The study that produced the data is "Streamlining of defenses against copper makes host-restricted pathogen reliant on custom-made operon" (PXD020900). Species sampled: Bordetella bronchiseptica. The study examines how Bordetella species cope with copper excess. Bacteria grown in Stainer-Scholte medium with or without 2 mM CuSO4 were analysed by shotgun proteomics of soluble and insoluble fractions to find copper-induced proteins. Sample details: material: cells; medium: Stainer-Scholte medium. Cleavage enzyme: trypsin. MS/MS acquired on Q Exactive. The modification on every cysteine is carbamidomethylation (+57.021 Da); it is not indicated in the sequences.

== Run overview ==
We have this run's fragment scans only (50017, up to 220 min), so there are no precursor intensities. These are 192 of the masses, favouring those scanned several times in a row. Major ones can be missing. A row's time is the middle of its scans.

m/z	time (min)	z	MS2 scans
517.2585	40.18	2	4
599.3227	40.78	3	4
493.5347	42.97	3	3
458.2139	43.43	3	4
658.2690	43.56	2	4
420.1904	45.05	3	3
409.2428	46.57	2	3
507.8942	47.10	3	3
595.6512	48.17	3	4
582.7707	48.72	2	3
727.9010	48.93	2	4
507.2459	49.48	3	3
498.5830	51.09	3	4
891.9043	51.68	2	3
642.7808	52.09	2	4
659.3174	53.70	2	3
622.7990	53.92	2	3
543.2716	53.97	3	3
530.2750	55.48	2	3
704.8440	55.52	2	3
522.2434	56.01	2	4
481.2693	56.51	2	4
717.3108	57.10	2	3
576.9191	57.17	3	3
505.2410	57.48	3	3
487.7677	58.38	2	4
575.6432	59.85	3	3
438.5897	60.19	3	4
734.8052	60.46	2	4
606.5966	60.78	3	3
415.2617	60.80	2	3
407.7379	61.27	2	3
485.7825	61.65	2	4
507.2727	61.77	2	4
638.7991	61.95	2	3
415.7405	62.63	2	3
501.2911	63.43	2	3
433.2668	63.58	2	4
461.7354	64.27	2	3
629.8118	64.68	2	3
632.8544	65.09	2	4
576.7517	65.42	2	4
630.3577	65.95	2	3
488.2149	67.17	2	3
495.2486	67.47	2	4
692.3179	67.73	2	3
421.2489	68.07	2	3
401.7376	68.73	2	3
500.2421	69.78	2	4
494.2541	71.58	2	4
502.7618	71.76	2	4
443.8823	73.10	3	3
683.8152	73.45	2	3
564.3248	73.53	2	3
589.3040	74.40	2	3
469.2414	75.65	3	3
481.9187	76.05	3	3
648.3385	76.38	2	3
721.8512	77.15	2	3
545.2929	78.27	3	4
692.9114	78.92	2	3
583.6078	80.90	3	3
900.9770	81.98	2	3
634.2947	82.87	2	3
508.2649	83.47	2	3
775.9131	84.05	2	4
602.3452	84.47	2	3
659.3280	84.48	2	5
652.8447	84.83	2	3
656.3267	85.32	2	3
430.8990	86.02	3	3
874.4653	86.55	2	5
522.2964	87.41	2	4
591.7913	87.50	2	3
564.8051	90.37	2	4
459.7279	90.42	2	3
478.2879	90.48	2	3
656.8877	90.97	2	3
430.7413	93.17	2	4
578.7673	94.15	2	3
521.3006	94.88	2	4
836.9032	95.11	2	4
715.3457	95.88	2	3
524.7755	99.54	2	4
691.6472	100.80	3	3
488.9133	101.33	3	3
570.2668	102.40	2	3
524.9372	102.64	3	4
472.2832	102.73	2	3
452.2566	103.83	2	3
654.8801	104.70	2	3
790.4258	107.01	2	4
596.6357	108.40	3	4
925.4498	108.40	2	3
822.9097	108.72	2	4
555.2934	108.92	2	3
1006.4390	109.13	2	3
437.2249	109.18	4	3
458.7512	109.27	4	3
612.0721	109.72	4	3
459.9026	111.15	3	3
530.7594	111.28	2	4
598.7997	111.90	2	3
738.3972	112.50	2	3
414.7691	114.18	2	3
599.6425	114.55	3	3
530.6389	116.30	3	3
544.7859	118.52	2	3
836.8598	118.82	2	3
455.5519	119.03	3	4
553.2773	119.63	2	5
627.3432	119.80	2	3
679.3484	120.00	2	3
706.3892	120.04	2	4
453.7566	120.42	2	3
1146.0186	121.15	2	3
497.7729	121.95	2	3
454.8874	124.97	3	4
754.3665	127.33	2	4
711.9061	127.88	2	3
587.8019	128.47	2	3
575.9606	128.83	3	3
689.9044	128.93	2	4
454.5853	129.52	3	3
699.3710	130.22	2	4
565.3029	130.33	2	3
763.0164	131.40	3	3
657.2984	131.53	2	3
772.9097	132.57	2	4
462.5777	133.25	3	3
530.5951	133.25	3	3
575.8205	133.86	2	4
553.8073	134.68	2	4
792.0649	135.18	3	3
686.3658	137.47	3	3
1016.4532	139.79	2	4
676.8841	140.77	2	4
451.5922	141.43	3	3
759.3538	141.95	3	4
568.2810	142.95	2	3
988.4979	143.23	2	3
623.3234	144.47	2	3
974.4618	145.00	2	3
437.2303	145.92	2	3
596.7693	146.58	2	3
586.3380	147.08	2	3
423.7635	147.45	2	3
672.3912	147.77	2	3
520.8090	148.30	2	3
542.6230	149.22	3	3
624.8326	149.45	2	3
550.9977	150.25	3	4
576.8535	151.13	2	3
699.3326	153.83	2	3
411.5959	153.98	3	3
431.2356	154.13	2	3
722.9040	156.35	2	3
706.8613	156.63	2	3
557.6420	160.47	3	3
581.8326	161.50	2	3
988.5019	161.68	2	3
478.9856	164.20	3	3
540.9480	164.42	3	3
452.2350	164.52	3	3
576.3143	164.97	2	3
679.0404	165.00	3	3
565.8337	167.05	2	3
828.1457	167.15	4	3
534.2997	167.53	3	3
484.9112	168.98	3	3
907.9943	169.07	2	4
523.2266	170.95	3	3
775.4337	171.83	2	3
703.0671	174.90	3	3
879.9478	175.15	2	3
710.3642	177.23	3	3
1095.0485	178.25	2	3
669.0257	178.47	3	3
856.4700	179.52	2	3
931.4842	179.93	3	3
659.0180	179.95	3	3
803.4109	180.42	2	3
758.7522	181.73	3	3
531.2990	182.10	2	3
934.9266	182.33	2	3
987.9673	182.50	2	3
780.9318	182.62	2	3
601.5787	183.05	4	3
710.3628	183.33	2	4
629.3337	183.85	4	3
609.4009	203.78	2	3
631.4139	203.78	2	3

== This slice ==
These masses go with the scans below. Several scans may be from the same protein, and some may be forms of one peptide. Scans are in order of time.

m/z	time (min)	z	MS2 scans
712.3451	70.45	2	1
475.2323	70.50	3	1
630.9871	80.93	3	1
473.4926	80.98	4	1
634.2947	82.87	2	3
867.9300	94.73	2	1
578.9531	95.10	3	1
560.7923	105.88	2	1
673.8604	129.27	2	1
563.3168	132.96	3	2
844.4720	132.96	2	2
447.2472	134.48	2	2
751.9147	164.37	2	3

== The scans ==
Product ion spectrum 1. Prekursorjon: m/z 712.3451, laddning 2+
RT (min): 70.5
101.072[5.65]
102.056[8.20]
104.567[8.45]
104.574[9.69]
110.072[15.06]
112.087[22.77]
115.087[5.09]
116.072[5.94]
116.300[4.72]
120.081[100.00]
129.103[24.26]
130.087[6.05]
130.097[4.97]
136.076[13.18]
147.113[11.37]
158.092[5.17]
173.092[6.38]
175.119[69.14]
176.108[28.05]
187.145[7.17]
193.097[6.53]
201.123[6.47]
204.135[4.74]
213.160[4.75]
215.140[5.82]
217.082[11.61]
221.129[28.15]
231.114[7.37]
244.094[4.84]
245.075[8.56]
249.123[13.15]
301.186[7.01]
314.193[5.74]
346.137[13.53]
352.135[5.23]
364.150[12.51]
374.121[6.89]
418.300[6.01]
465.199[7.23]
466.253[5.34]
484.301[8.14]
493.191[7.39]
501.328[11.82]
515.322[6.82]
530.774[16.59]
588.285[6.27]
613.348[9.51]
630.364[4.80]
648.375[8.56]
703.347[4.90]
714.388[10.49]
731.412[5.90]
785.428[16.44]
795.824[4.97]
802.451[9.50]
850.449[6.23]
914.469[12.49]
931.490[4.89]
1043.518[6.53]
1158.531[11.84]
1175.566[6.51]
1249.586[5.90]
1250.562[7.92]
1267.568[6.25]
Peak annotations:
ion	m/z
imm E	102.056
imm R-NH3	112.087
imm F	120.081
y1-NH3	158.092
internal AT	173.092
y1	175.119
internal TD	217.082
a2	221.129
b2-H2O	231.114
internal DE	245.075
b2	249.123
y2-NH3	314.193
b3-H2O	346.137
b3	364.150
internal DEE	374.121
a4	465.199
y8^2	466.253
y4-NH3	484.301
b4	493.191
y4	501.328
y9^2	530.774
y10^2	588.285
y5-NH3	613.348
y5	630.364
precursor-H2O^2	703.347
y6-NH3	714.388
y6	731.412
y7-NH3	785.428
y7	802.451
y8-NH3	914.469
y8	931.490
y9-NH3	1043.518
y10-NH3	1158.531
y10	1175.566
b11	1249.586
Proposed peptide: FTDEEATEAVRR
Est. probability: 0.99

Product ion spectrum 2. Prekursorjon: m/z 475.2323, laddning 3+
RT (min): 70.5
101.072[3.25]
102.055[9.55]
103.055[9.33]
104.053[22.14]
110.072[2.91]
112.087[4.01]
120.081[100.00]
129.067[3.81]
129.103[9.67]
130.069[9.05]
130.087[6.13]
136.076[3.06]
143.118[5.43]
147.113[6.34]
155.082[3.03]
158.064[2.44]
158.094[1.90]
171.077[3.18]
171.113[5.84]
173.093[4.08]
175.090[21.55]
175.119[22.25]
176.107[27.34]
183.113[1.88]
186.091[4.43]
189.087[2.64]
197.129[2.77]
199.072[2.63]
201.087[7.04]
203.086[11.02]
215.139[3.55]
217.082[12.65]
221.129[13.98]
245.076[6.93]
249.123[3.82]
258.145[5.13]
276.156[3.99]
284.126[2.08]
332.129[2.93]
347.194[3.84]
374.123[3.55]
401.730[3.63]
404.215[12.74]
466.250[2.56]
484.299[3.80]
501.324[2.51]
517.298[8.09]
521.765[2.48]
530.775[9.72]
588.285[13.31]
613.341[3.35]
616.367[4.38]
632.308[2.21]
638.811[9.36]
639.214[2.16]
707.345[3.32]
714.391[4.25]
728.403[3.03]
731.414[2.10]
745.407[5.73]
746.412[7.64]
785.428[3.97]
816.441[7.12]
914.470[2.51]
The same neutral mass as scan 1, in a different charge state and at about the same time. Shared peaks include that scan's b2, y1, y4, y6, y8^2, y9^2 and y10^2.
Peak annotations:
ion	m/z
imm E	102.055
imm R-NH3	112.087
imm F	120.081
internal AV-CO	143.118
internal AT-H2O	155.082
y1-NH3	158.094
internal AV	171.113
internal AT	173.093
y1	175.119
internal TD-CO	189.087
internal TD-H2O	199.072
internal EA	201.087
internal TD	217.082
a2	221.129
internal DE	245.076
b2	249.123
y7^2	401.730
y8^2	466.250
y4-NH3	484.299
y4	501.324
y9-H2O^2	521.765
y9^2	530.775
y10^2	588.285
y5-NH3	613.341
y11^2	638.811
y6-NH3	714.391
y6	731.414
y7-NH3	785.428
y8-NH3	914.470
Proposed peptide: FTDEEATEAVRR
Est. probability: 0.99
Looks chimeric with: MAEVLGAEK/2 at m/z 474.25, with y1 147.113, b2 203.086, y2 276.156, b3 332.129, y3 347.194, y4 404.215, y5 517.298, y6 616.367, y7 745.407, y8 816.441

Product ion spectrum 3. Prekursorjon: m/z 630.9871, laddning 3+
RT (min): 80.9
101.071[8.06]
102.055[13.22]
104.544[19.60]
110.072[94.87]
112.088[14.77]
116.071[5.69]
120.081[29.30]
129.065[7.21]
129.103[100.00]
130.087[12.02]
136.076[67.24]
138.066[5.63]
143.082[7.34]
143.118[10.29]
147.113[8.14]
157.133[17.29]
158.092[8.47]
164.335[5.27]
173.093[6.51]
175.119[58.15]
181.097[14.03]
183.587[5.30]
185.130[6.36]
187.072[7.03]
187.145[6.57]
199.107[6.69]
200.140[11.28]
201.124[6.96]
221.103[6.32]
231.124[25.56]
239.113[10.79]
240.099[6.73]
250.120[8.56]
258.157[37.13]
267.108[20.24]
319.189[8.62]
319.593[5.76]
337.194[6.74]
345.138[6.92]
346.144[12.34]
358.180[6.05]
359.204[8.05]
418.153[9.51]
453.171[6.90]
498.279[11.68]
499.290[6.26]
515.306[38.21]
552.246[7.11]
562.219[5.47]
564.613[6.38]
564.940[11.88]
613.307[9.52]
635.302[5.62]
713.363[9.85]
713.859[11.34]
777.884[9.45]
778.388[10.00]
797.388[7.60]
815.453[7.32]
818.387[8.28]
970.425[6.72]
Peak annotations:
ion	m/z
imm E	102.055
imm H	110.072
imm R-NH3	112.088
imm F	120.081
imm Y	136.076
y1-NH3	158.092
y1	175.119
internal AD	187.072
b2	200.140
internal VT	201.124
internal HE-CO	239.113
y4^2	258.157
internal HE	267.108
b3-H2O	319.189
internal HEAD	453.171
y4-NH3	498.279
y4	515.306
y14^3	564.613
y5-NH3	613.307
y12^2	713.363
y12^2 M+1	713.859
y13^2	777.884
y13^2 M+1	778.388
Proposed peptide: AKHEADVTFYVDPSRR
Est. probability: 0.90

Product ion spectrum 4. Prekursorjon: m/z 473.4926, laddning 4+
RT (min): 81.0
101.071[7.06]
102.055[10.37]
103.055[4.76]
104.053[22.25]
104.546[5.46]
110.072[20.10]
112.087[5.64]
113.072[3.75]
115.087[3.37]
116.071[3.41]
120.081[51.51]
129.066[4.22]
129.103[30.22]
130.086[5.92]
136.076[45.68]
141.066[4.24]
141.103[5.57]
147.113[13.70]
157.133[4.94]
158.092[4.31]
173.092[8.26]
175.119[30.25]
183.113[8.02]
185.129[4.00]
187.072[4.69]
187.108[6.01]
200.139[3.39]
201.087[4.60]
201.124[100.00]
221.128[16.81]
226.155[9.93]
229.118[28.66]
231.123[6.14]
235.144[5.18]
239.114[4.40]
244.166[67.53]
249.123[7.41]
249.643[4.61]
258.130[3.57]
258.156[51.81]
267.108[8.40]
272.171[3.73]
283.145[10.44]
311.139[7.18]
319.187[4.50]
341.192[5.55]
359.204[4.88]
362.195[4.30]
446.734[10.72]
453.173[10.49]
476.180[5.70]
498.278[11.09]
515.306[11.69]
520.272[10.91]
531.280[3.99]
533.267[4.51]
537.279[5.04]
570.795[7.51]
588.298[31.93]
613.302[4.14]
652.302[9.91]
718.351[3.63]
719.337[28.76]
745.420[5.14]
Same neutral mass as scan 3, in a different charge state and at about the same time. Recurring here: that scan's b2, y1, y4 and y4^2.
Peak annotations:
ion	m/z
imm E	102.055
imm H	110.072
imm R-NH3	112.087
b3^3	113.072
imm F	120.081
imm Y	136.076
y1-NH3	158.092
y1	175.119
b2-NH3	183.113
b2	200.139
y4-NH3^2	249.643
y4^2	258.156
b3-H2O	319.187
internal PSR	341.192
y7^2	446.734
internal HEAD	453.173
y4-NH3	498.278
y4	515.306
y8^2	520.272
b5	537.279
y9^2	570.795
y5-NH3	613.302
b6	652.302
Proposed peptide: AKHEADVTFYVDPSRR
Est. probability: 0.99

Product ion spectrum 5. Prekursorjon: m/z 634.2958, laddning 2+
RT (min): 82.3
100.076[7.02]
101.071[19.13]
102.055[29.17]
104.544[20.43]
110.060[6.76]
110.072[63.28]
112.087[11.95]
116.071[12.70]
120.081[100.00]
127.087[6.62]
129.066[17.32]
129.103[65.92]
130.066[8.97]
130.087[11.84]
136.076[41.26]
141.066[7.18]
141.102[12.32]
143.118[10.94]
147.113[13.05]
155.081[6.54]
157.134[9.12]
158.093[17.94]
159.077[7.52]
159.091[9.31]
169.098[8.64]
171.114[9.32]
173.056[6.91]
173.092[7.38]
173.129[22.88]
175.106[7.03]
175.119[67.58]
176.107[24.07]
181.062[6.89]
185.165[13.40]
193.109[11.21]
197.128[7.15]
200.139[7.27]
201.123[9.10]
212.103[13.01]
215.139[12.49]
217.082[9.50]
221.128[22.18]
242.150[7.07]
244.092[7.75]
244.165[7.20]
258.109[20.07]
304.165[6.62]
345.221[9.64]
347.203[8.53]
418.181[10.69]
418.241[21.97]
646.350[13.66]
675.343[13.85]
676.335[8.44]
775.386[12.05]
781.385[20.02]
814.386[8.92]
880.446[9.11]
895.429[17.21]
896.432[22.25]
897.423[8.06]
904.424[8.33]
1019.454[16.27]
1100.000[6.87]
Against scan 1, the neutral mass is about 156.10 Da lighter. Recurring here: that scan's y1. Shifted by that mass: that scan's y4 to 345.221 (y3 here), y7 to 646.350 (y6 here), y8 to 775.386 (y7 here), y10 to 1019.454 (y9 here).
Peak annotations:
ion	m/z
imm E	102.055
imm R-NH3	112.087
imm F	120.081
y1-NH3	158.093
y1	175.119
a2	221.128
y3	345.221
y6	646.350
y7	775.386
y8	904.424
y9	1019.454
Proposed peptide: FTDEEATEAVR
Est. probability: 0.99

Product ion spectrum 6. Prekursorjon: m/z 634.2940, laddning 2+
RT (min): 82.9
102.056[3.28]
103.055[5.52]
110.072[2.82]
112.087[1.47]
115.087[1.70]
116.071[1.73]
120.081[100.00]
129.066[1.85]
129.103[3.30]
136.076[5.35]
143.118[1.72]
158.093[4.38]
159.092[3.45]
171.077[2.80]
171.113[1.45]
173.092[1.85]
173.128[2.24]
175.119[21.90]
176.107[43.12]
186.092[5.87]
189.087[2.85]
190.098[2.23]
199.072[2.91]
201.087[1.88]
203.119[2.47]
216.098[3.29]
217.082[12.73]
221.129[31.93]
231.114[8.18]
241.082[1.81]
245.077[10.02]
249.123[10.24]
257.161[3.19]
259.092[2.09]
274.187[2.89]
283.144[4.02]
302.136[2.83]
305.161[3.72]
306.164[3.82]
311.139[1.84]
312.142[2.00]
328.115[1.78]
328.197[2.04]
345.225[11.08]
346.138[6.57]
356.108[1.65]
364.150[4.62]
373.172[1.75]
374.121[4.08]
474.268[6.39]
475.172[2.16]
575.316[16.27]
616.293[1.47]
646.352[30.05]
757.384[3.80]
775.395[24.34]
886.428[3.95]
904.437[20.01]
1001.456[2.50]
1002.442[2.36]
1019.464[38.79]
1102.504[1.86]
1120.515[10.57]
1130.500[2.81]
Same precursor as scan 5. The peaks in common include that scan's y1, y3, y6, y7, y8 and y9.
Peak annotations:
ion	m/z
imm E	102.056
imm R-NH3	112.087
imm F	120.081
internal AV-CO	143.118
y1-NH3	158.093
internal AV	171.113
internal AT	173.092
y1	175.119
internal TD-CO	189.087
internal TD-H2O	199.072
internal EA	201.087
internal TD	217.082
a2	221.129
b2-H2O	231.114
internal EE-H2O	241.082
internal DE	245.077
b2	249.123
y2-NH3	257.161
internal EE	259.092
y2	274.187
internal EAT	302.136
y3-NH3	328.197
y3	345.225
b3-H2O	346.138
internal DEE-H2O	356.108
b3	364.150
internal ATEA	373.172
internal DEE	374.121
y4	474.268
y5	575.316
y6	646.352
y7-H2O	757.384
y7	775.395
y8-H2O	886.428
y8	904.437
y9-H2O	1001.456
y9-NH3	1002.442
y9	1019.464
y10-H2O	1102.504
y10	1120.515
Proposed peptide: FTDEEATEAVR
Est. probability: 0.99

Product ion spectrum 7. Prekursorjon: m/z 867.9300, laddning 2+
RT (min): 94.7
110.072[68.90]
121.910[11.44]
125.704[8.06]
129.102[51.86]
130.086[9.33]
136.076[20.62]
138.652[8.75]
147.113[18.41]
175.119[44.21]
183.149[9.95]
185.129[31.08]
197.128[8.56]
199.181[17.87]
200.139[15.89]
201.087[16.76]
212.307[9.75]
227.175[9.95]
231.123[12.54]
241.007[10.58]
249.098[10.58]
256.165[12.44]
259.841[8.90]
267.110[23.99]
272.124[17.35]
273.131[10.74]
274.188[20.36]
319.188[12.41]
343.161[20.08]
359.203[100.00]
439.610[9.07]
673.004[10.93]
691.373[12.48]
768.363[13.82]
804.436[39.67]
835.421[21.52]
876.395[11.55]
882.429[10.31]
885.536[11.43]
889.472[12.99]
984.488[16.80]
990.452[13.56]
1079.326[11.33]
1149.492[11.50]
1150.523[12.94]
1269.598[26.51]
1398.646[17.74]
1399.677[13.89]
Against scan 3, the neutral mass is about 156.09 Da lighter. Recurring here: that scan's b2 and y1. Shifted by that mass: that scan's y4 to 359.203 (y3 here).
Peak annotations:
ion	m/z
imm H	110.072
imm Y	136.076
y1	175.119
b2	200.139
b3-H2O	319.188
y3	359.203
y13^2	768.363
y8	984.488
y11	1269.598
y12	1398.646
Proposed peptide: AKHEADVTFYVDPSR
Est. probability: 0.90

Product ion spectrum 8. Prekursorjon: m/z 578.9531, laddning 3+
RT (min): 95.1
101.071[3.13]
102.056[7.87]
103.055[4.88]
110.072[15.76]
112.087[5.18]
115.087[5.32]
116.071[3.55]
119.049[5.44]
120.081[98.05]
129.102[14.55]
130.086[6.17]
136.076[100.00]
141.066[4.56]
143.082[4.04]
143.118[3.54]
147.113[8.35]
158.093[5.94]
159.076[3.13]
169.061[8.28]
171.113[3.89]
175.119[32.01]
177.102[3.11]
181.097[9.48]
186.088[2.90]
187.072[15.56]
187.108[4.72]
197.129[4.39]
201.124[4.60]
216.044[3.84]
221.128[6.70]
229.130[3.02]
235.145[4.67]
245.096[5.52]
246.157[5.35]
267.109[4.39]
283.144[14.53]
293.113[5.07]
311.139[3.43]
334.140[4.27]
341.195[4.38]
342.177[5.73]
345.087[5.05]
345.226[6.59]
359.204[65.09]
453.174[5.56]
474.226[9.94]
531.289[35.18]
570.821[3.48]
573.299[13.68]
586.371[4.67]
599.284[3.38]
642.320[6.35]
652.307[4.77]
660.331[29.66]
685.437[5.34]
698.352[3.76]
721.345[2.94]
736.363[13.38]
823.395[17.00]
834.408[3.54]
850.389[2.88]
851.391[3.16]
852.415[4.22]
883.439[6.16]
Compared with scan 4, this peptide measures about 156.10 Da lighter. Recurring here: scan 4's b6 and y1. Shifted by that mass: scan 4's y4 to 359.204 (y3 here).
Peak annotations:
ion	m/z
imm E	102.056
imm H	110.072
imm R-NH3	112.087
imm F	120.081
imm Y	136.076
y1-NH3	158.093
y1	175.119
internal VT	201.124
internal HE	267.109
internal FY-CO	283.144
internal FY	311.139
y3-H2O	341.195
y3-NH3	342.177
y3	359.204
internal HEAD	453.174
y4	474.226
y5	573.299
b6	652.307
y6	736.363
y14-H2O^2	823.395
b8-H2O	834.408
b8	852.415
y7	883.439
Proposed peptide: AKHEADVTFYVDPSR
Est. probability: 0.99
Looks chimeric with: EGFYEGEVAR/2 at m/z 578.77, with b2 187.072, y2 246.157, b3 334.140, y3 345.226, y5 531.289, y6 660.331

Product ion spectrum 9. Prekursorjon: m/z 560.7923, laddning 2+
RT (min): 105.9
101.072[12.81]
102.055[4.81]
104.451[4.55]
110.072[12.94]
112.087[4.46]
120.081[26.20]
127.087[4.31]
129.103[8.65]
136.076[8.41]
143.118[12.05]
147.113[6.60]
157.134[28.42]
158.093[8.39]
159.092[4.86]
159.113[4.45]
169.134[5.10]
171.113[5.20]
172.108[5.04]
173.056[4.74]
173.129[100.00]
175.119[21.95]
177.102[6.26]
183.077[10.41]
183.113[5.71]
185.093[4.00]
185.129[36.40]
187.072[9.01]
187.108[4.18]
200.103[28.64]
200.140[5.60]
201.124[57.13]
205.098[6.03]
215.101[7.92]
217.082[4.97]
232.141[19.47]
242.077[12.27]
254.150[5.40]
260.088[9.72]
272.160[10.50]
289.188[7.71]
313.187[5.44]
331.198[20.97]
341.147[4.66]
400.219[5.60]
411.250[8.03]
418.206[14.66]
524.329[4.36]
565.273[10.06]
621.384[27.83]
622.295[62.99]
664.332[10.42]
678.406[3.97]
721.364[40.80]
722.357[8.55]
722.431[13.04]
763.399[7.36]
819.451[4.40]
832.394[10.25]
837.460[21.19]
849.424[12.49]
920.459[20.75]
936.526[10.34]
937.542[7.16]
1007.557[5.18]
Peak annotations:
ion	m/z
imm Q	101.072
imm E	102.055
imm R-NH3	112.087
imm F	120.081
y1-NH3	158.093
internal AQ-CO	172.108
a2	173.129
y1	175.119
internal GF-CO	177.102
b2-H2O	183.113
internal GE	187.072
internal AQ	200.103
b2	201.124
internal GF	205.098
y2	232.141
b3-H2O	254.150
b3	272.160
internal LAQ	313.187
b4	400.219
y4	418.206
y5	565.273
y6	622.295
y7	721.364
y8-NH3	832.394
y8	849.424
y9	920.459
Proposed peptide: SLAQVGFGEGR
Est. probability: 0.99
Looks chimeric with: LAVDTPLHVR/2 at m/z 560.83, with b2 185.129, y4 524.329, y5 621.384, y6 722.431, y7 837.460, y8 936.526

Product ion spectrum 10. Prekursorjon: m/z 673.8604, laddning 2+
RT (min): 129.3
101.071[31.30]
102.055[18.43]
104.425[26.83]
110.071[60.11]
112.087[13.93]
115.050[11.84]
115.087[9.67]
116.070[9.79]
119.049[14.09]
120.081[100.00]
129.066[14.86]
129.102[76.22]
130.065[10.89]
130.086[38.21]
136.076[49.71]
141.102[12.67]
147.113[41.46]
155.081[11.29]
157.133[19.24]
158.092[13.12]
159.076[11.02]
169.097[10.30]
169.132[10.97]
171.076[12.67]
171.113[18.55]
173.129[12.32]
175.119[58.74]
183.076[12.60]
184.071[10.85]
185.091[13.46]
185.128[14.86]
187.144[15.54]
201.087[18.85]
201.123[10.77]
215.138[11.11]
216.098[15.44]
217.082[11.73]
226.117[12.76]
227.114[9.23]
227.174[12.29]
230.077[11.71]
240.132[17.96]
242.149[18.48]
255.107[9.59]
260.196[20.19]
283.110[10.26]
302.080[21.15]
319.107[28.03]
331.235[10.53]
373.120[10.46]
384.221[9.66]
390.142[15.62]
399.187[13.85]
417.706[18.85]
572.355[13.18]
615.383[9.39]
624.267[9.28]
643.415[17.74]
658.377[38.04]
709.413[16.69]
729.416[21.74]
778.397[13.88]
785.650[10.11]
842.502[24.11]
Peak annotations: none
Proposed peptide: unidentified
A peptide near this m/z would explain some peaks: NGM(ox)AIIAPTAELK/2 at m/z 672.86, with y1 147.113, y2 260.196, b3 319.107, b4 390.142, y6 658.377, y7 729.416, y8 842.502

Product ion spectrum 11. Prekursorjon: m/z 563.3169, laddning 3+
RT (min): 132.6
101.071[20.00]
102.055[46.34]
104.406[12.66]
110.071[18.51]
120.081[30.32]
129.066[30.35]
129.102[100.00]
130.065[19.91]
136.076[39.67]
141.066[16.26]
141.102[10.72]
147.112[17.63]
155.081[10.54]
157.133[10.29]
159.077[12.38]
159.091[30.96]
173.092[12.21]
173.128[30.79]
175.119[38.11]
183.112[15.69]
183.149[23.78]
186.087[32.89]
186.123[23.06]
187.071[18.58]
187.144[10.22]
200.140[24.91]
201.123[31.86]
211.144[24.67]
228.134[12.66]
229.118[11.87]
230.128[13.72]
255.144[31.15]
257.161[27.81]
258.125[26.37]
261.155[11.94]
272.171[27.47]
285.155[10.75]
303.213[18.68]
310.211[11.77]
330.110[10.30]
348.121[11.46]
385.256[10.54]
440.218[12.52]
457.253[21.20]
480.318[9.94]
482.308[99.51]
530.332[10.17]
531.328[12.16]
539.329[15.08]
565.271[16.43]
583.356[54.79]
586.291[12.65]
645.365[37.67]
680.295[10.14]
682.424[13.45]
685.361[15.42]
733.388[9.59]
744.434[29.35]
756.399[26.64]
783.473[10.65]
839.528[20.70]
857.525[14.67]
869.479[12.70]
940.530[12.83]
Peak annotations:
ion	m/z
imm E	102.055
imm Y	136.076
y1	175.119
b2	186.123
y2-NH3	255.144
y2	272.171
y3	385.256
y4	482.308
y5	583.356
y6	682.424
b7	733.388
y7	783.473
Proposed peptide: GKYGVEVTATVTPLPR
Est. probability: 0.99
Looks chimeric with: AGGVPLVVAVNK/2 at m/z 562.34, with b2 129.066, y1 147.112, b3 186.087, y2 261.155, b4 285.155, y5 530.332, y8 839.528

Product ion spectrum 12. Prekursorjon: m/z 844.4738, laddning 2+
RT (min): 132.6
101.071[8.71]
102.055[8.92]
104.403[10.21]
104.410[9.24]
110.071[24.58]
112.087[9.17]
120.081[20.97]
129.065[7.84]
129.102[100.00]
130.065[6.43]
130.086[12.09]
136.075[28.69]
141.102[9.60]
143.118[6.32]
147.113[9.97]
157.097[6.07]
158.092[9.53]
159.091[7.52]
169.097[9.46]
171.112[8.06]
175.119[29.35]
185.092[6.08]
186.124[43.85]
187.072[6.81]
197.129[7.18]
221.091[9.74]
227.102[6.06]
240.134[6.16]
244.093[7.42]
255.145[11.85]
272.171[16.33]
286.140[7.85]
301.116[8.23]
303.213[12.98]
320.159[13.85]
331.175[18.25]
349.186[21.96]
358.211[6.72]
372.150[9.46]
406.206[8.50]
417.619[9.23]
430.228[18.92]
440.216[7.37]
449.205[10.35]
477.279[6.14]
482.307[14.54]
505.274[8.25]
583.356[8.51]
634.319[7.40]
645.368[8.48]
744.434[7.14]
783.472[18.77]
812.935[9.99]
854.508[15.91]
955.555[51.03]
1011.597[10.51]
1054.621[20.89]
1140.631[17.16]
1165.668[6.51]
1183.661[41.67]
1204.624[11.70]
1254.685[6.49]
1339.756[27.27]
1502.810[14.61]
Same neutral mass as scan 11, in a different charge state and at about the same time. The peaks in common include that scan's b2, y1, y2, y4, y5 and y7.
Peak annotations:
ion	m/z
imm E	102.055
imm R-NH3	112.087
internal GV-CO	129.102
imm Y	136.075
internal GV	157.097
y1-NH3	158.092
b2-NH3	169.097
y1	175.119
b2	186.124
internal YG	221.091
y2-NH3	255.145
y2	272.171
internal GVE	286.140
internal YGV	320.159
b3-H2O	331.175
b3	349.186
b4	406.206
internal YGVE	449.205
a5	477.279
y4	482.307
b5	505.274
y5	583.356
b6	634.319
y7	783.472
y8	854.508
y9	955.555
y10	1054.621
y11	1183.661
y13	1339.756
y14	1502.810
Proposed peptide: GKYGVEVTATVTPLPR
Est. probability: 0.99
Looks chimeric with: AGENIEAM(ox)IVNIDRK/2 at m/z 844.93, with b2 129.065, y1 147.113, y2 303.213, b4 372.150, y5 645.368, y6 744.434, y10 1204.624

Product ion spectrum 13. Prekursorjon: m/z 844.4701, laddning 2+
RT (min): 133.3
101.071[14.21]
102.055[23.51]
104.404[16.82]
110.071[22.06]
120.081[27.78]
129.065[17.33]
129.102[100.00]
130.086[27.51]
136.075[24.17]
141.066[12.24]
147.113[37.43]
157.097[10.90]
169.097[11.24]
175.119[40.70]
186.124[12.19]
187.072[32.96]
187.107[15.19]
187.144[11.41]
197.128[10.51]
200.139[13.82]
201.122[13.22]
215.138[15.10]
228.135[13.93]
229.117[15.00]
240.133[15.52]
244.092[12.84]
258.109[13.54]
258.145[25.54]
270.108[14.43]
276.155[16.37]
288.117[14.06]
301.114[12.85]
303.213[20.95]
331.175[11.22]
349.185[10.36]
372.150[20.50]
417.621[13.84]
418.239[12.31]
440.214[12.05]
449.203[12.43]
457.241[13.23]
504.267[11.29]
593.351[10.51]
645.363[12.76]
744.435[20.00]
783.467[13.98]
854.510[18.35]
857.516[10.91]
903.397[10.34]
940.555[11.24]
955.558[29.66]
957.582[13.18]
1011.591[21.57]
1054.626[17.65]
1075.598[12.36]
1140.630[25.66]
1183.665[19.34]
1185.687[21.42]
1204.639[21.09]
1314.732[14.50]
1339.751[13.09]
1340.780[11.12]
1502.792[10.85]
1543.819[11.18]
Same neutral mass as scan 11, in a different charge state. Recurring here: scan 11's b2, y1 and y7.
Peak annotations:
ion	m/z
imm E	102.055
imm Y	136.075
b2-NH3	169.097
y1	175.119
b2	186.124
b3-H2O	331.175
b3	349.185
internal YGVE	449.203
y7	783.467
y8	854.510
y9	955.558
y10	1054.626
y11	1183.665
y13	1339.751
Proposed peptide: GKYGVEVTATVTPLPR
Est. probability: 0.99
Looks chimeric with: AGENIEAM(ox)IVNIDRK/2 at m/z 844.93, with b2 129.065, y1 147.113, b3 258.109, y2 303.213, b4 372.150, y3 418.239, y5 645.363, y6 744.435, y7 857.516, y9 1075.598, y10 1204.639

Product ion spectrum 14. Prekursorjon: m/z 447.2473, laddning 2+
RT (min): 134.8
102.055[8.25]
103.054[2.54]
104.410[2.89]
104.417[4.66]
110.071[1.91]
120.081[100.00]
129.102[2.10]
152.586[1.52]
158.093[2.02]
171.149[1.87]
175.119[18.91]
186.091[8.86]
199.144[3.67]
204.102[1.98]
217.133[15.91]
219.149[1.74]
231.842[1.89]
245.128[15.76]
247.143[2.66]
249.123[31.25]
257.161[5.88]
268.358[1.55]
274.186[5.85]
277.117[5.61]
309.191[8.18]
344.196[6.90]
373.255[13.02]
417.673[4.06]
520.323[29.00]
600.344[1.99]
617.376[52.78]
Peak annotations:
ion	m/z
imm E	102.055
imm F	120.081
y1-NH3	158.093
internal VV-CO	171.149
y1	175.119
internal VV	199.144
internal PF-CO	217.133
internal FV-CO	219.149
internal PF	245.128
internal FV	247.143
a2	249.123
y2-NH3	257.161
y2	274.186
b2	277.117
y5^2	309.191
internal PFV	344.196
y3	373.255
y4	520.323
y5-NH3	600.344
y5	617.376
Proposed peptide: FEPFVVR
Est. probability: 0.99

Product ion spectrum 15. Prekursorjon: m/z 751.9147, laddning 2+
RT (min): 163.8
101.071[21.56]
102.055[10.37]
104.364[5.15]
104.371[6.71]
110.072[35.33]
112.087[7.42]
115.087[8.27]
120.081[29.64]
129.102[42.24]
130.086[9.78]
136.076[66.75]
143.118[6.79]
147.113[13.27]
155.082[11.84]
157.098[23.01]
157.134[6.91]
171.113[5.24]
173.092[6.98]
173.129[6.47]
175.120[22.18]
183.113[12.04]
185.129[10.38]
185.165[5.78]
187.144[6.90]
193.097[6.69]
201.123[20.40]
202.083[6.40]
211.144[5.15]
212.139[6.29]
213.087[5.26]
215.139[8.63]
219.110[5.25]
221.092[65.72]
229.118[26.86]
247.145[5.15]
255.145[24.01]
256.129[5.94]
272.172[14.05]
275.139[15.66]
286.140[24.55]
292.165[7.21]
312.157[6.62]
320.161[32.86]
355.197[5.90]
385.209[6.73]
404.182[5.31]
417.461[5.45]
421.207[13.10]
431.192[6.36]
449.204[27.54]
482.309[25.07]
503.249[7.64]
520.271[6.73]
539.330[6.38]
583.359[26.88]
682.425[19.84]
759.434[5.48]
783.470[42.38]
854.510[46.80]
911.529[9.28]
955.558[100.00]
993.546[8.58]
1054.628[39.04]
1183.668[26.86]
Compared with scan 13, the neutral mass is about 185.11 Da lighter. The peaks in common include scan 13's y1, y7, y8, y9, y10 and y11.
Peak annotations:
ion	m/z
imm E	102.055
imm R-NH3	112.087
internal GV-CO	129.102
imm Y	136.076
internal TA-H2O	155.082
internal GV	157.098
internal TA	173.092
internal VT-CO	173.129
y1	175.120
internal VT-H2O	183.113
a2	193.097
internal VT	201.123
internal PL	211.144
b2	221.092
internal VE	229.118
y2-NH3	255.145
y2	272.172
internal GVE	286.140
a3	292.165
b3	320.161
internal GVEV	385.209
a4	421.207
b4-H2O	431.192
b4	449.204
y4	482.309
y5	583.359
y6	682.425
y7	783.470
y8	854.510
y9	955.558
y10	1054.628
y11	1183.668
Proposed peptide: YGVEVTATVTPLPR
Est. probability: 0.99

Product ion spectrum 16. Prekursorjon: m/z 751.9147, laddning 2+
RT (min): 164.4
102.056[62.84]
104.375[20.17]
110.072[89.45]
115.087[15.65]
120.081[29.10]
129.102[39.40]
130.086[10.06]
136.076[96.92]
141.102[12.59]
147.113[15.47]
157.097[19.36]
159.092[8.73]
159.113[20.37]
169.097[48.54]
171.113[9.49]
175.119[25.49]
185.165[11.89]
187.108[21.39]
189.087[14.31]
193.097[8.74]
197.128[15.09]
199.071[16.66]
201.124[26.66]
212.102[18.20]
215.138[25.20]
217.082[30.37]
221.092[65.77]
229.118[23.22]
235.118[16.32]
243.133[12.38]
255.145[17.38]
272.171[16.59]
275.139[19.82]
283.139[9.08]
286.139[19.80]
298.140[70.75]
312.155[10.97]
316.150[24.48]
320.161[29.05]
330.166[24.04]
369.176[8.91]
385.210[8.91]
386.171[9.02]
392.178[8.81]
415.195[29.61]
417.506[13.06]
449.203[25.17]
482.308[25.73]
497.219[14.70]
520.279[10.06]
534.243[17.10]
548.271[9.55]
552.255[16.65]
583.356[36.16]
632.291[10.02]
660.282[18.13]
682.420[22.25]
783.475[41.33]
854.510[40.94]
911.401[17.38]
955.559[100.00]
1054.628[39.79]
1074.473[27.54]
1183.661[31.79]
The same precursor as scan 15. The peaks in common include that scan's y4, y5, y6, y7, y8, y9, y10 and y11.
Peak annotations:
ion	m/z
imm E	102.056
imm Y	136.076
y1	175.119
a2	193.097
b2	221.092
y2-NH3	255.145
y2	272.171
internal GVE	286.139
internal EVT-H2O	312.155
b3	320.161
internal EVT	330.166
internal GVEV	385.210
b4	449.203
y4	482.308
a5	520.279
b5	548.271
y5	583.356
y6	682.420
y7	783.475
y8	854.510
y9	955.559
y10	1054.628
y11	1183.661
Proposed peptide: YGVEVTATVTPLPR
Est. probability: 0.99

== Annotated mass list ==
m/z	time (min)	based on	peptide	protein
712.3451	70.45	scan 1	FTDEEATEAVRR	bamA
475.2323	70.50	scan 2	FTDEEATEAVRR	bamA
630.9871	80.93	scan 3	AKHEADVTFYVDPSRR	bamA
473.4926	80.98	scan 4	AKHEADVTFYVDPSRR	bamA
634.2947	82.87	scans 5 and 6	FTDEEATEAVR	bamA
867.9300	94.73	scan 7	AKHEADVTFYVDPSR	bamA
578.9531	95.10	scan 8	AKHEADVTFYVDPSR	bamA
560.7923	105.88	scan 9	SLAQVGFGEGR	bamA
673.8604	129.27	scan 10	unassigned	-
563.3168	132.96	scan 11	GKYGVEVTATVTPLPR	bamA
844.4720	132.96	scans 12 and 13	GKYGVEVTATVTPLPR	bamA
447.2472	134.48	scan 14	FEPFVVR	bamA
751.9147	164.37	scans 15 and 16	YGVEVTATVTPLPR	bamA

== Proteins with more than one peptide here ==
- Scans 1, 2, 3, 4, 5, 6, 7, 8, 9, 11, 12, 13, 14, 15 and 16: 8 peptides of Outer membrane protein assembly factor BamA (bamA, A0A0H3LT90). These scans cover residues 31-37, 64-75, 123-133, 155-170 and 341-356 of its 778 residues.